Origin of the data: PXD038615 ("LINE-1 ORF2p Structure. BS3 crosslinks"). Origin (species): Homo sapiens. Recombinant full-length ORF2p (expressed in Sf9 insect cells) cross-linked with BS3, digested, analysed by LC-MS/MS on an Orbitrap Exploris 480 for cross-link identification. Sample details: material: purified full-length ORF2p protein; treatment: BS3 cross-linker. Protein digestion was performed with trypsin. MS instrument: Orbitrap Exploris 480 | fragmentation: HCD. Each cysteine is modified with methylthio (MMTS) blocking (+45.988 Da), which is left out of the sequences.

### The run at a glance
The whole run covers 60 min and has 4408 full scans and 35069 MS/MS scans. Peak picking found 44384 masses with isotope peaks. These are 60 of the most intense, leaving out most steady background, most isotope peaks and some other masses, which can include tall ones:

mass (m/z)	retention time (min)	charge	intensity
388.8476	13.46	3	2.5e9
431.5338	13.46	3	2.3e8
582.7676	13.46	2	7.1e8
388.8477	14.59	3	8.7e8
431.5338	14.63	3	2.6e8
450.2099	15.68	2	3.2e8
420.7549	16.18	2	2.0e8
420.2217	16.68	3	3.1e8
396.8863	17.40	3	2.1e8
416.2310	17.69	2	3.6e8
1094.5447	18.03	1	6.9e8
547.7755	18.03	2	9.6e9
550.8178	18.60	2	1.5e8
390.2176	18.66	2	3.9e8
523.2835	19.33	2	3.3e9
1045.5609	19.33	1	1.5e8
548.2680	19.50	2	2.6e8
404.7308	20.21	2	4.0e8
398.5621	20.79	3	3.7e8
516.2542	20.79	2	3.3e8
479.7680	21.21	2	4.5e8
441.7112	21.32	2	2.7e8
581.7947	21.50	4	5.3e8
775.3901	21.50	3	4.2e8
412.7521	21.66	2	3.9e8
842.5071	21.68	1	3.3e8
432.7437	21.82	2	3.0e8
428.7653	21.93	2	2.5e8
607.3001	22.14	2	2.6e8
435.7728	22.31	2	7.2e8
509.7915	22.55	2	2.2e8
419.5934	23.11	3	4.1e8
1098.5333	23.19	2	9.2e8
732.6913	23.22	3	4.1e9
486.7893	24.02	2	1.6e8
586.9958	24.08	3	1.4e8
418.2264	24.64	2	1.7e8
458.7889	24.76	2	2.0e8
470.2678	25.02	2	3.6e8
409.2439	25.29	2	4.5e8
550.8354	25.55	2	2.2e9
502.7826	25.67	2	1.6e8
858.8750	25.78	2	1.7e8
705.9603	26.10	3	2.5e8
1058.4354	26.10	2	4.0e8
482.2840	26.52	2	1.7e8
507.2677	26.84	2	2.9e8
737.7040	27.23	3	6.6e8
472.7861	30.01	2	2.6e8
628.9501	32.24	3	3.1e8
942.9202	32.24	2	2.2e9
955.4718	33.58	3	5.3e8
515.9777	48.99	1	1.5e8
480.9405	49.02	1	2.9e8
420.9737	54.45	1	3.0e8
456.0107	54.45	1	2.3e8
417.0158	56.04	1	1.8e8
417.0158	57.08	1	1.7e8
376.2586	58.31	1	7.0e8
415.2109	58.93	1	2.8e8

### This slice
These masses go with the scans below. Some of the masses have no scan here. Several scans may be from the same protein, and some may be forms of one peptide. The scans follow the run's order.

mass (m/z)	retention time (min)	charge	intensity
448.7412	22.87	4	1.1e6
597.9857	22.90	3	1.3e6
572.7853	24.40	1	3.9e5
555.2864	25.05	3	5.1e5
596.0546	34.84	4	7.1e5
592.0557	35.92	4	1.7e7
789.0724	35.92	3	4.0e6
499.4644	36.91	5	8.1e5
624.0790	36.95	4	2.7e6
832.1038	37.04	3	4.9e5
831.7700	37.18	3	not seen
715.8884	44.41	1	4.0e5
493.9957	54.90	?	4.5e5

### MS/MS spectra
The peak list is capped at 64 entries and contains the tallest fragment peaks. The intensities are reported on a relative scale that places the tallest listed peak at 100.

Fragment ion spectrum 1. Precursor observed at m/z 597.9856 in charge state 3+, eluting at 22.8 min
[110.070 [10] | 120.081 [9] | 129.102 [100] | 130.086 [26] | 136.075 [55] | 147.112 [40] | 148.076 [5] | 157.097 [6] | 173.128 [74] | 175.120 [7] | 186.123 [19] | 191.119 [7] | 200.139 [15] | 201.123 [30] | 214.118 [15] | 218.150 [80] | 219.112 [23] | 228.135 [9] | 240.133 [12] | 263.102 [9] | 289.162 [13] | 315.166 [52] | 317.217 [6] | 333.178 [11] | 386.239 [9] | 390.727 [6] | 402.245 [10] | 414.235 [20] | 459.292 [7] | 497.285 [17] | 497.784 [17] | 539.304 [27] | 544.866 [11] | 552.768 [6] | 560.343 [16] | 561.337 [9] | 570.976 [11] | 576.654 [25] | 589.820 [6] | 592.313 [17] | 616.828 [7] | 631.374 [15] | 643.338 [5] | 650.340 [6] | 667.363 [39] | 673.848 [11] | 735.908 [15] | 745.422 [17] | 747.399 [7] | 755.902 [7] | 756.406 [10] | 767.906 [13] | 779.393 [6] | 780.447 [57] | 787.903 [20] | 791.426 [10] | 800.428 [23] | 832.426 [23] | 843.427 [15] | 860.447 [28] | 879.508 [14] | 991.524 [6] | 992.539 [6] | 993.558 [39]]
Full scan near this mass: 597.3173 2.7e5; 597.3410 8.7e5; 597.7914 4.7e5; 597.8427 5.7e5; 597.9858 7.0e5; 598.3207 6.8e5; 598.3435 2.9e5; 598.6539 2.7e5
Matches:
1. KENFRPISLM[+15.9949]NIDAK (confidence 0.99)
From: LINE-1 retrotransposable element ORF2 protein (O00370)
Interpreted peaks:
129.102,y1-H2O
218.150,y2
315.166,y3-H2O
147.112,y1
201.123,y2-NH3
130.086,y1-NH3
576.654,p-CH4SO+++
832.426,y14++
800.428,y14-CH4SO++
787.903,b13++
592.313,p-NH3+++
200.139,y2-H2O
735.908,y13-CH4SO++
767.906,y13++
240.133,b2-H2O
333.178,y3
673.848,b11++
120.081,immonium F
616.828,b10++
779.393,b13-NH3++
643.338,y6-CH4SO
Apparently also in the isolation window: SINVIQHINR, charge 2, m/z 597.34; its peaks: y1 175.120, y2 289.162, y3 402.245, b4 414.235, y4 539.304, y5 667.363, y6 780.447, y8 993.558

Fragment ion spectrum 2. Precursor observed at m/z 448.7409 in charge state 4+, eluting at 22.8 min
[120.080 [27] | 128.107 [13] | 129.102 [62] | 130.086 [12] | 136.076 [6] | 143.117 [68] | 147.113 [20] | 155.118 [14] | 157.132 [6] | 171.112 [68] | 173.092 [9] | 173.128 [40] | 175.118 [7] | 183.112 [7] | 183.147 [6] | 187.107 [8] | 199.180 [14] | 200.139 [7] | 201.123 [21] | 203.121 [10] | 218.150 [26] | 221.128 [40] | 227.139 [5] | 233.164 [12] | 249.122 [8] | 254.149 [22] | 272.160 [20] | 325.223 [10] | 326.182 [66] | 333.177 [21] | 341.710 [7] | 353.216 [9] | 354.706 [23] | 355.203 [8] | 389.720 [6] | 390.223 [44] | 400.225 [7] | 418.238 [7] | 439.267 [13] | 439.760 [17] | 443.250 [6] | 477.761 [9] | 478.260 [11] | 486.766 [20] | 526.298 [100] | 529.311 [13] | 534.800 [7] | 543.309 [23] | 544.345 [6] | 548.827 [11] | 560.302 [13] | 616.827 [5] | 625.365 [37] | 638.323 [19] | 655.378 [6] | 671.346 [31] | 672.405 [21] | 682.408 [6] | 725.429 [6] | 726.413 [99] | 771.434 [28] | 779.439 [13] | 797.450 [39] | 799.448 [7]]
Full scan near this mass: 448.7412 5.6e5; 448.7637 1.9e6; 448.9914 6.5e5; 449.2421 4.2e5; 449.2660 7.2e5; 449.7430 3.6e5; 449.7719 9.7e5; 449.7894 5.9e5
Same neutral mass as scan 1, at another charge and at about the same time. Shared peaks include scan 1's b10++, y1, y2 and y3.
Matches:
1. KENFRPISLM[+15.9949]NIDAK (confidence 0.99)
From: LINE-1 retrotransposable element ORF2 protein (O00370)
Interpreted peaks:
129.102,y1-H2O
120.080,immonium F
218.150,y2
543.309,b9++
333.177,y3
201.123,y2-NH3
486.766,b8++
147.113,y1
560.302,y5
130.086,y1-NH3
478.260,b8-H2O++ isotope
477.761,b8-H2O++
200.139,y2-H2O
534.800,b9-NH3++
443.250,b7++
616.827,b10++

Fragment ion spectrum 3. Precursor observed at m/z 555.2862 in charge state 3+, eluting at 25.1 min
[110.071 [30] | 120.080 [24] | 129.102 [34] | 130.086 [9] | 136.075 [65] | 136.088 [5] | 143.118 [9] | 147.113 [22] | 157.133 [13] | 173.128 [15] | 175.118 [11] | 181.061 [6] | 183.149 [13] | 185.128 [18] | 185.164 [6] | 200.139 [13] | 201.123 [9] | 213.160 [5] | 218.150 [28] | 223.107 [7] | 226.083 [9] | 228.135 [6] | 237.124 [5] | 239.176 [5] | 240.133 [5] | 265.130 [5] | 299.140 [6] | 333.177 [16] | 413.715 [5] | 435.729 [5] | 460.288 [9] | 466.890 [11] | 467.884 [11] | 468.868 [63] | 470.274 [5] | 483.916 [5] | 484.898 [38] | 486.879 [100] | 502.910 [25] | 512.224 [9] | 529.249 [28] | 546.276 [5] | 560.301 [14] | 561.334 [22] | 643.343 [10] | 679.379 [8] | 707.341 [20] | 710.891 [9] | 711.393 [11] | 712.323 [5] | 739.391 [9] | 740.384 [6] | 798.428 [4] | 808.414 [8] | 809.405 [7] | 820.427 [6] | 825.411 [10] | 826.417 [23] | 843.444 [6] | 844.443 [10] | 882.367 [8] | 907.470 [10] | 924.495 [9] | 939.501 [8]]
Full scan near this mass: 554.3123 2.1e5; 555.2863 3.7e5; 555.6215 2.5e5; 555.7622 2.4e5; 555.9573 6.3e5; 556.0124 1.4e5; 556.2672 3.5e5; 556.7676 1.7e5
Relative to scan 2, the neutral mass is about 128.10 Da lighter. Recurring here: scan 2's y1, y2, y3 and y5.
Matches:
1. ENFRPISLM[+15.9949]NIDAK (confidence 0.99)
From: LINE-1 retrotransposable element ORF2 protein (O00370)
Interpreted peaks:
129.102,y1-H2O
218.150,y2
529.249,b4-H2O
120.080,immonium F
826.417,b7-H2O
147.113,y1
707.341,y6
333.177,y3
560.301,y5
200.139,y2-H2O
711.393,y12++ isotope
844.443,b7
907.470,y8
643.343,y6-CH4SO
710.891,y12++
130.086,y1-NH3
201.123,y2-NH3
739.391,b6-H2O
226.083,b2-H2O
939.501,b8-H2O
820.427,y7
740.384,b6-NH3
265.130,b4-H2O++
413.715,b7-H2O++

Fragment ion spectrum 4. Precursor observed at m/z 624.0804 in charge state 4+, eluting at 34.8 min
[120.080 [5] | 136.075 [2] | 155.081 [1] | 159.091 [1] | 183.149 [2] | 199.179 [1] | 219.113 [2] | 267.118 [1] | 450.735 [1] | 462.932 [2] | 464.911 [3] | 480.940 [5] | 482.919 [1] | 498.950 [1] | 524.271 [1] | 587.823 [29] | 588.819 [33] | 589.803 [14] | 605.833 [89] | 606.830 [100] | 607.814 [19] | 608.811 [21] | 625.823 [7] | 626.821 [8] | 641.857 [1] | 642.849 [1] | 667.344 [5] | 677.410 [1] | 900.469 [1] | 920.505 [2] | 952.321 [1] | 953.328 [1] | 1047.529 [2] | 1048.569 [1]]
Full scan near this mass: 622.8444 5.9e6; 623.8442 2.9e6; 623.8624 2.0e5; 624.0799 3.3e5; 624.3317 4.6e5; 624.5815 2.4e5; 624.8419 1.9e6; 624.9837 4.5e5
Matches:
1. LIHHDQVGFIPGMQGWFNIRK (confidence 0.90)
From: LINE-1 retrotransposable element ORF2 protein (O00370)
Interpreted peaks:
667.344,y11++
120.080,immonium F
920.505,y7
1047.529,b9
482.919,y12+++
677.410,y5
1048.569,y8
159.091,immonium W
199.179,a2
524.271,b9++
900.469,b8
450.735,b8++

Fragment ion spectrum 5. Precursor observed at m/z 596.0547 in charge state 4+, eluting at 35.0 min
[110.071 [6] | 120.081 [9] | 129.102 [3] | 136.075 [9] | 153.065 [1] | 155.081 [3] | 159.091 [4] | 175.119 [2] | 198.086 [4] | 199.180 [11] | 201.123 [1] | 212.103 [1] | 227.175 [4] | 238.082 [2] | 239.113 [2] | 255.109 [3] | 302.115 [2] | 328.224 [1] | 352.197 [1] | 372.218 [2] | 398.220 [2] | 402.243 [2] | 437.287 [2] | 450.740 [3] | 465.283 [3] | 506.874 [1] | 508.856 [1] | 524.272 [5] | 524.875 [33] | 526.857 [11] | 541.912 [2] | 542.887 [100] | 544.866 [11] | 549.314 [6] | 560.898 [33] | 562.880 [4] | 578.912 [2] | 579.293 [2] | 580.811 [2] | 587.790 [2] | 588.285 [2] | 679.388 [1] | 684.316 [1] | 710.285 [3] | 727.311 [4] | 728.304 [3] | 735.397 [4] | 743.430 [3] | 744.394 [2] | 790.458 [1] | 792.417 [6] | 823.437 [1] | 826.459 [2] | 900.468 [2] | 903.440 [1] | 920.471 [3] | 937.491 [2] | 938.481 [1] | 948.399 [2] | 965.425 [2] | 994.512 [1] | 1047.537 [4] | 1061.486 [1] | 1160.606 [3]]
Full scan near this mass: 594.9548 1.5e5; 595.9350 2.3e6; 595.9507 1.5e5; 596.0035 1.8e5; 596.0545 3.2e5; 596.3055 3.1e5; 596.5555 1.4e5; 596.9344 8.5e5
Compared with scan 4, the neutral mass is about 112.10 Da lighter. Recurring here: that scan's b8, b8++, b9 and b9++.
Matches:
1. LIHHDQVGFIPGM[+15.9949]QGWFNIR (confidence 0.85)
2. LIHHDQVGFIP[+15.9949]GMQGWFNIR (confidence 0.15)
These differ only in where the modification sits.
From: LINE-1 retrotransposable element ORF2 protein (O00370)
Interpreted peaks (top candidate):
199.180,a2
120.081,immonium F
549.314,y4
110.071,immonium H
792.417,y6
524.272,b9++
1047.537,b9
227.175,b2
159.091,immonium W
735.397,y5
450.740,b8++
920.471,y7
1160.606,b10
900.468,b8
302.115,PGM[+15.9949] internal
175.119,y1
580.811,b10++
402.243,y3
903.440,y7-NH3

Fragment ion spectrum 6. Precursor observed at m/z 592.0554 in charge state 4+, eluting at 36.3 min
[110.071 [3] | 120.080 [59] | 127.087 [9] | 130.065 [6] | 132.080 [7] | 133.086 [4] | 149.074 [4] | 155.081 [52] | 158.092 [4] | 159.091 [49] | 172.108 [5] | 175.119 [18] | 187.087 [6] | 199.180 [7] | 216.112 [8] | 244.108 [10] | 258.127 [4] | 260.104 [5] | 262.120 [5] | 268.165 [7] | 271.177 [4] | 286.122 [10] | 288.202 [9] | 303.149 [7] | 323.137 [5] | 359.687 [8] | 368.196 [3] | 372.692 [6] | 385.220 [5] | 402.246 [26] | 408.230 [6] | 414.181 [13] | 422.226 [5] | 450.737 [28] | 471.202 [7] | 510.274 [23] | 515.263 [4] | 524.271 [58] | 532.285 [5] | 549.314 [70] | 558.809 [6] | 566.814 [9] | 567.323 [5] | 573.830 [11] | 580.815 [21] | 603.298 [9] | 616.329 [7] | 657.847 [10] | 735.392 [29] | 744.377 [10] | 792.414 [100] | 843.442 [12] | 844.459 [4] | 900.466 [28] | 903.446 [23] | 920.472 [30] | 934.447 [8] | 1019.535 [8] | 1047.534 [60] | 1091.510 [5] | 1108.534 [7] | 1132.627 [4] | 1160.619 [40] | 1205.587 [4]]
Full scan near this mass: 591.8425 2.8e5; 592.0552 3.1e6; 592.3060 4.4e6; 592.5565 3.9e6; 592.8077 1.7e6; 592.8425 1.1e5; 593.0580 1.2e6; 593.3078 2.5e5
Compared with scan 5, the neutral mass is about 16.00 Da lighter. Shared peaks include scan 5's b10, b10++, y1, y3, y4, y5, y6 and y7.
Matches:
1. LIHHDQVGFIPGMQGWFNIR (confidence 0.99)
From: LINE-1 retrotransposable element ORF2 protein (O00370)
Interpreted peaks:
792.414,y6
549.314,y4
1047.534,b9
120.080,immonium F
524.271,b9++
155.081,PG internal
159.091,immonium W
1160.619,b10
920.472,y7
735.392,y5
450.737,b8++
900.466,b8
402.246,y3
903.446,y7-NH3
580.815,b10++
175.119,y1
414.181,PGMQ internal
843.442,b7
286.122,PGM internal
657.847,b12++
744.377,b6
244.108,GW internal
127.087,PG-CO internal
288.202,y2
603.298,y10++
359.687,y5-NH3++
1019.535,a9
216.112,GW-CO internal
199.180,a2
268.165,IPG internal
471.202,PGMQG internal
1108.534,y9
372.692,b6++
385.220,y3-NH3
422.226,b7++
1091.510,y9-NH3
260.104,MQ internal
532.285,y4-NH3
262.120,FN internal
158.092,y1-NH3
515.263,b9-H2O++
1132.627,a10
271.177,y2-NH3
1205.587,y10
110.071,immonium H
368.196,y5++

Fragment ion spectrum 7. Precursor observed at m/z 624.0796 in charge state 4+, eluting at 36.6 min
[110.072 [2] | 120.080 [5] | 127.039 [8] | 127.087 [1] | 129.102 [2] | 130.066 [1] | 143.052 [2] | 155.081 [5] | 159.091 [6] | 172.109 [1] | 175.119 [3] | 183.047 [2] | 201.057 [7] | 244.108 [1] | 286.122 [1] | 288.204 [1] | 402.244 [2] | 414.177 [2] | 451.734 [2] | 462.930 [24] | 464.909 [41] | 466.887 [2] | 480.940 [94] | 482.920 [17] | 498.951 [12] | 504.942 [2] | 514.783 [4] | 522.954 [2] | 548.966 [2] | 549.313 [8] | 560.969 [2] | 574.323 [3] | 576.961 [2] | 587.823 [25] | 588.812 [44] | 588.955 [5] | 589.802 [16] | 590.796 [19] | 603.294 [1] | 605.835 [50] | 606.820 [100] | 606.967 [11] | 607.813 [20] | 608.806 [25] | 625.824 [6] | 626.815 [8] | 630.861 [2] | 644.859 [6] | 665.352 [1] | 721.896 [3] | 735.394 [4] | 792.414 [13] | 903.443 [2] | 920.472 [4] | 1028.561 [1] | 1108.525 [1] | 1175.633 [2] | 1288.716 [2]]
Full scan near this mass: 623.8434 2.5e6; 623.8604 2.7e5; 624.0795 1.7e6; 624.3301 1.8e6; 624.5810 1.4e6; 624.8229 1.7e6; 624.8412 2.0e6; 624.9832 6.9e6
Compared with scan 6, this peptide measures about 128.10 Da heavier. The peaks in common include that scan's y2, y3, y4, y5, y6, y7, y9 and y10++. Shifted by that mass, divided by the ion's charge: that scan's b8 to 1028.561 (b9 here), b8++ to 514.783 (b9++ here), b9 to 1175.633 (b10 here), b10 to 1288.716 (b11 here), b10++ to 644.859 (b11++ here).
Matches:
1. KLIHHDQVGFIPGMQGWFNIR (confidence 0.90)
From: LINE-1 retrotransposable element ORF2 protein (O00370)
Interpreted peaks:
792.414,y6
549.313,y4
159.091,immonium W
644.859,b11++
120.080,immonium F
920.472,y7
514.783,b9++
735.394,y5
721.896,b13++
175.119,y1
1175.633,b10
1288.716,b11
402.244,y3
903.443,y7-NH3
110.072,immonium H
603.294,y10++
1028.561,b9
288.204,y2
1108.525,y9

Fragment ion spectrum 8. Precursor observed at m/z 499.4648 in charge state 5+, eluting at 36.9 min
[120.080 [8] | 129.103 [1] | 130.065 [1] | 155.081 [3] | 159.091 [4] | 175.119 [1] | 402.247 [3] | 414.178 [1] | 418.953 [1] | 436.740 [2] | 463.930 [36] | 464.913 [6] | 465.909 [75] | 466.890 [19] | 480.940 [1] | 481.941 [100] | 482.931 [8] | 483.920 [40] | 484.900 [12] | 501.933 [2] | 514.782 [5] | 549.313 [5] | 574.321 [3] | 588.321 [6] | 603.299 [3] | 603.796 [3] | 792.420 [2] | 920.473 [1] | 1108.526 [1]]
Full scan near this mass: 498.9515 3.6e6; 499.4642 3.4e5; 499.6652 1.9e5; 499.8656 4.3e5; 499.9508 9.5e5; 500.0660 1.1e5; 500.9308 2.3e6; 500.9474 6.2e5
The same neutral mass as scan 7, at another charge and at about the same time. Shared peaks include scan 7's b9++, y1, y3, y4, y6, y7, y9 and y10++.
Matches:
1. KLIHHDQVGFIPGMQGWFNIR (confidence 0.90)
From: LINE-1 retrotransposable element ORF2 protein (O00370)
Interpreted peaks:
120.080,immonium F
588.321,b10++
549.313,y4
514.782,b9++
159.091,immonium W
603.796,y10++ isotope
603.299,y10++
402.247,y3
792.420,y6
436.740,b7++
1108.526,y9
175.119,y1
920.473,y7

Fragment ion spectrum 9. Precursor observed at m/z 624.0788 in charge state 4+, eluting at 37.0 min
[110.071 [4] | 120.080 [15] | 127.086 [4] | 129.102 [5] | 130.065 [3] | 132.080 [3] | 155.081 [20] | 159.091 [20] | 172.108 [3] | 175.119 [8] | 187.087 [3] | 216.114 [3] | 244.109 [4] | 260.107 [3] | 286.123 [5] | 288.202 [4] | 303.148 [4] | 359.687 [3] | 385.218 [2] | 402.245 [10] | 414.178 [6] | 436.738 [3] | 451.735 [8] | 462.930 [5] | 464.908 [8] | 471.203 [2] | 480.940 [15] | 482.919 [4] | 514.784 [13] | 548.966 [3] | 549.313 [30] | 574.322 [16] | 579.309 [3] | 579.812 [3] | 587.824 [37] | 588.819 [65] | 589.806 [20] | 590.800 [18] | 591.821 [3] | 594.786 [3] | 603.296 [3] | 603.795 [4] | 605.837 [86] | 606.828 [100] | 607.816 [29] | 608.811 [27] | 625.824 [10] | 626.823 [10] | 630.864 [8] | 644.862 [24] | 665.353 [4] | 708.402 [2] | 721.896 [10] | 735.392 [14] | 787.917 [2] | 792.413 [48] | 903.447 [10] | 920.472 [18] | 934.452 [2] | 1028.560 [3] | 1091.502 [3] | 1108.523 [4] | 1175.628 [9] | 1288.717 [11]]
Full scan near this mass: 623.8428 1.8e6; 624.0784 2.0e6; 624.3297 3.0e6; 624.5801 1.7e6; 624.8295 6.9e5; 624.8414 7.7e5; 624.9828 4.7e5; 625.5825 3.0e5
The same neutral mass as scan 8, at another charge and at about the same time. The peaks in common include that scan's b9++, y1, y3, y4, y6, y7, y9 and y10++.
Matches:
1. KLIHHDQVGFIPGMQGWFNIR (confidence 0.99)
From: LINE-1 retrotransposable element ORF2 protein (O00370)
Interpreted peaks:
792.413,y6
549.313,y4
644.862,b11++
159.091,immonium W
920.472,y7
120.080,immonium F
735.392,y5
514.784,b9++
1288.717,b11
721.896,b13++
903.447,y7-NH3
402.245,y3
1175.628,b10
175.119,y1
414.178,PGMQ internal
286.123,PGM internal
603.795,y10++ isotope
288.202,y2
1108.523,y9
110.071,immonium H
603.296,y10++
579.812,b10-H2O++ isotope
1091.502,y9-NH3
436.738,b7++
594.786,y10-NH3++
359.687,y5-NH3++
579.309,b10-H2O++
1028.560,b9
471.203,PGMQG internal
385.218,y3-NH3

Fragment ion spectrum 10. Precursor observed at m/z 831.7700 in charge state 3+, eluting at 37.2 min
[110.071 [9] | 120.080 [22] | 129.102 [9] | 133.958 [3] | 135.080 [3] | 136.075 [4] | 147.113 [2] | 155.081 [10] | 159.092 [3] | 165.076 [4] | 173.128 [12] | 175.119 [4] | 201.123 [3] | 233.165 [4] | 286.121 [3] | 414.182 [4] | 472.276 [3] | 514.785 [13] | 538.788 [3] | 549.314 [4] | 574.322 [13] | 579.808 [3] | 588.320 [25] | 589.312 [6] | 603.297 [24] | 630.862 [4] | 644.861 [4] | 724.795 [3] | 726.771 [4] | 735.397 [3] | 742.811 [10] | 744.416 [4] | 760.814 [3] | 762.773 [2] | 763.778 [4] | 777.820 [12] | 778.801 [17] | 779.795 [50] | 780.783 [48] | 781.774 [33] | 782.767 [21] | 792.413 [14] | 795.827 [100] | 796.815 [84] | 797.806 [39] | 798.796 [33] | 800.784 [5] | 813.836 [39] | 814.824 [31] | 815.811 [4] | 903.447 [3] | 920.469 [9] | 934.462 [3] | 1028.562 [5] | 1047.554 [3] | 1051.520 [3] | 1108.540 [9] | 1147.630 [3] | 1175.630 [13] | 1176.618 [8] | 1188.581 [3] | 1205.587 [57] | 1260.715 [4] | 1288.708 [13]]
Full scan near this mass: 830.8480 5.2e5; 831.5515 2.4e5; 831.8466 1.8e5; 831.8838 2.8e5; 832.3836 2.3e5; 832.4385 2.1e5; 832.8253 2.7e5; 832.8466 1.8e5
The same neutral mass as scan 8, in a different charge state and at about the same time. The peaks in common include that scan's b9++, b10++, y1, y4, y6, y7, y9 and y10++.
Matches:
1. KLIHHDQVGFIPGMQGWFNIR (confidence 0.99)
From: LINE-1 retrotransposable element ORF2 protein (O00370)
Interpreted peaks:
1205.587,y10
588.320,b10++
603.297,y10++
120.080,immonium F
792.413,y6
1288.708,b11
514.785,b9++
1175.630,b10
110.071,immonium H
1108.540,y9
920.469,y7
1028.562,b9
414.182,PGMQ internal
1260.715,a11
549.314,y4
644.861,b11++
744.416,b6
175.119,y1
735.397,y5
1051.520,y8
1147.630,a10
579.808,b10-NH3++
286.121,PGM internal
159.092,immonium W
903.447,y7-NH3

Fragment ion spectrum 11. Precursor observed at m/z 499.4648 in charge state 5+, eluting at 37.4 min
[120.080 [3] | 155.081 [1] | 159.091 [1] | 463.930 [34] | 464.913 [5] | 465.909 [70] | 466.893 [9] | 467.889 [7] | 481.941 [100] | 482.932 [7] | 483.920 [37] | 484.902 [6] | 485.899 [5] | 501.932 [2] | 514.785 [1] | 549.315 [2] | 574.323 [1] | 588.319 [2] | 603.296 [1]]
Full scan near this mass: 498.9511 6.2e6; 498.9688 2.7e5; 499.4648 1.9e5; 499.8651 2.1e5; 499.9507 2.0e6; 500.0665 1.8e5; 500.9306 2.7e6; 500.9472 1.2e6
The same precursor as scan 8 and at about the same time. The peaks in common include that scan's b9++, b10++, y4 and y10++.
Matches:
1. KLIHHDQVGFIPGMQGWFNIR (confidence 0.60)
From: LINE-1 retrotransposable element ORF2 protein (O00370), if the peptide is right
Interpreted peaks:
120.080,immonium F
588.319,b10++
549.315,y4
514.785,b9++
159.091,immonium W
603.296,y10++

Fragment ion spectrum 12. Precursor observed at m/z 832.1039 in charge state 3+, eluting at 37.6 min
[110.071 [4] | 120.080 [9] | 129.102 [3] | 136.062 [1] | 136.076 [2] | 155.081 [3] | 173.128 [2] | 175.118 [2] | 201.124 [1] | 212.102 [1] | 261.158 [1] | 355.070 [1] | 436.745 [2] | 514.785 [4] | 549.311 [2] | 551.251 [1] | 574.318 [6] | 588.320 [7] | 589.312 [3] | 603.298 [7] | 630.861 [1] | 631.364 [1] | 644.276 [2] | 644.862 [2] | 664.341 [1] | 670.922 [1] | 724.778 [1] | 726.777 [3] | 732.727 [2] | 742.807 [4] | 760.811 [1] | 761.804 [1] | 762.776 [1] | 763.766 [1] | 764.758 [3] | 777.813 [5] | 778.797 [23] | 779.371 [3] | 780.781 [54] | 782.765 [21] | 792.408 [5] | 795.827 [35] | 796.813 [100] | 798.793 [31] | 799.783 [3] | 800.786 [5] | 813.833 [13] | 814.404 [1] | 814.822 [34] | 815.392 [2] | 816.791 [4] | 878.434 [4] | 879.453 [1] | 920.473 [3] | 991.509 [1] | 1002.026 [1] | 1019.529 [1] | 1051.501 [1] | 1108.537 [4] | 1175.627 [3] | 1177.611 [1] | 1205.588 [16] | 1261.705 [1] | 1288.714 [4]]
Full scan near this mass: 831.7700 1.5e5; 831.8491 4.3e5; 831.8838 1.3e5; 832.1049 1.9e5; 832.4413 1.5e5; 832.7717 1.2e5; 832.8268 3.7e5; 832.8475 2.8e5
Matches:
1. KLIHHDQVGFIPGMQGWFNIR via the M+1 peak (confidence 0.99)
From: LINE-1 retrotransposable element ORF2 protein (O00370)
Interpreted peaks:
1205.588,y10
120.080,immonium F
588.320,b10++
603.298,y10++
792.408,y6
110.071,immonium H
1288.714,b11
1108.537,y9
514.785,b9++
1175.627,b10
920.473,y7
644.862,b11++
549.311,y4
436.745,b7++
175.118,y1
1051.501,y8

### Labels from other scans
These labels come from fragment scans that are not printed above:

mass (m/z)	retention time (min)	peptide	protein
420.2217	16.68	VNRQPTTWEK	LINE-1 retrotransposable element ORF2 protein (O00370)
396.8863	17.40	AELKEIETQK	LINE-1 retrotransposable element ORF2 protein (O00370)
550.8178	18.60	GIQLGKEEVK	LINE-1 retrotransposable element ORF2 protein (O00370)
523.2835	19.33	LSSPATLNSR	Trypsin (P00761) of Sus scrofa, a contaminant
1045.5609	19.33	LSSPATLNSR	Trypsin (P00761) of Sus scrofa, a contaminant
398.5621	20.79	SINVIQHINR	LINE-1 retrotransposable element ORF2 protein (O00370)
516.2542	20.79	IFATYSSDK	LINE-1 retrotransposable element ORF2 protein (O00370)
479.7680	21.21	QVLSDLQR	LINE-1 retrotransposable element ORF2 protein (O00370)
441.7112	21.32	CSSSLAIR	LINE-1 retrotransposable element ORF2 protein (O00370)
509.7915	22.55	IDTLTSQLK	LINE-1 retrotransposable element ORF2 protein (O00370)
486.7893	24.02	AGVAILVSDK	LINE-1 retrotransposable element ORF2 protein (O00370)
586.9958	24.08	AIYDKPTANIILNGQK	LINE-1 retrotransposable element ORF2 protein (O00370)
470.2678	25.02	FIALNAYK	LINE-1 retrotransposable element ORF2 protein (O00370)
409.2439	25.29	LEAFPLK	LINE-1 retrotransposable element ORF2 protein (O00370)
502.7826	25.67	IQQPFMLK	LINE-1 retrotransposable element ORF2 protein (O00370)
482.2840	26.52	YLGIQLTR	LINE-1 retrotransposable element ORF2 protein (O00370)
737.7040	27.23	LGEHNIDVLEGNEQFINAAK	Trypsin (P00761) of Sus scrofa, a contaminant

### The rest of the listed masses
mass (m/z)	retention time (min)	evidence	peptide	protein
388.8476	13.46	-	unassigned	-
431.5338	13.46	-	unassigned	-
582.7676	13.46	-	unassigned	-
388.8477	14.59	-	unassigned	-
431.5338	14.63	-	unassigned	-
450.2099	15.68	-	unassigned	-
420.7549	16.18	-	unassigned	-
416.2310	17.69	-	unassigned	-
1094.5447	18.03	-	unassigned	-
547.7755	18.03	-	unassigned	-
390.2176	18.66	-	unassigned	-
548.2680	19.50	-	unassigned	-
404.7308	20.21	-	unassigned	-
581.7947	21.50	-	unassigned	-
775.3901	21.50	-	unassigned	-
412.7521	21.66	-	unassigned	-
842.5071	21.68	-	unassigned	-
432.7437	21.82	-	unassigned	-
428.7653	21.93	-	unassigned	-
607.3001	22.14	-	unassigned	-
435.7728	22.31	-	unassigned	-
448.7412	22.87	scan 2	KENFRPISLM[+15.9949]NIDAK	LINE-1 retrotransposable element ORF2 protein (O00370)
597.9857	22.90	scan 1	KENFRPISLM[+15.9949]NIDAK	LINE-1 retrotransposable element ORF2 protein (O00370)
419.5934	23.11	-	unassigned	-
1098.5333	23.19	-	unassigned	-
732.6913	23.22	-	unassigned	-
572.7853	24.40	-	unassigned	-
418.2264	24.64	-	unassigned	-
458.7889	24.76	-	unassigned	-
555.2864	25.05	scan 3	ENFRPISLM[+15.9949]NIDAK	LINE-1 retrotransposable element ORF2 protein (O00370)
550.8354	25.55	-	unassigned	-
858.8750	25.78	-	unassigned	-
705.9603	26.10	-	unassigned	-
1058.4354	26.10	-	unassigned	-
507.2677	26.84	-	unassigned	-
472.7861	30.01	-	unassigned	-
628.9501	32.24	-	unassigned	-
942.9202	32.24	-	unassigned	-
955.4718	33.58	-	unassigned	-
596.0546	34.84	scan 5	LIHHDQVGFIPGM[+15.9949]QGWFNIR (site uncertain)	LINE-1 retrotransposable element ORF2 protein (O00370)
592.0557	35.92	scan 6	LIHHDQVGFIPGMQGWFNIR	LINE-1 retrotransposable element ORF2 protein (O00370)
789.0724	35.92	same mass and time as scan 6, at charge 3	LIHHDQVGFIPGMQGWFNIR	LINE-1 retrotransposable element ORF2 protein (O00370)
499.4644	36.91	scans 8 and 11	KLIHHDQVGFIPGMQGWFNIR	LINE-1 retrotransposable element ORF2 protein (O00370)
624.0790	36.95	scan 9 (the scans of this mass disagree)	KLIHHDQVGFIPGMQGWFNIR	LINE-1 retrotransposable element ORF2 protein (O00370)
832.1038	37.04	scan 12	KLIHHDQVGFIPGMQGWFNIR via the M+1 peak	LINE-1 retrotransposable element ORF2 protein (O00370)
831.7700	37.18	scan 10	KLIHHDQVGFIPGMQGWFNIR	LINE-1 retrotransposable element ORF2 protein (O00370)
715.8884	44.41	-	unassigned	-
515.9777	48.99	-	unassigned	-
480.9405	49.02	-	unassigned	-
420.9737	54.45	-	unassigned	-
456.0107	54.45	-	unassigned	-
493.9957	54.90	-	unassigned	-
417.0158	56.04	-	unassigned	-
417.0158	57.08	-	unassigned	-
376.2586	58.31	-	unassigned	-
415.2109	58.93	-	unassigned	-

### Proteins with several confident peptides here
- Scans 1, 2, 3, 4, 5, 6, 7, 8, 9, 10 and 12: 5 peptides of LINE-1 retrotransposable element ORF2 protein (O00370). These scans cover residues 527-541 and 557-578 of its 1275 residues. Scan 11 may belong here too.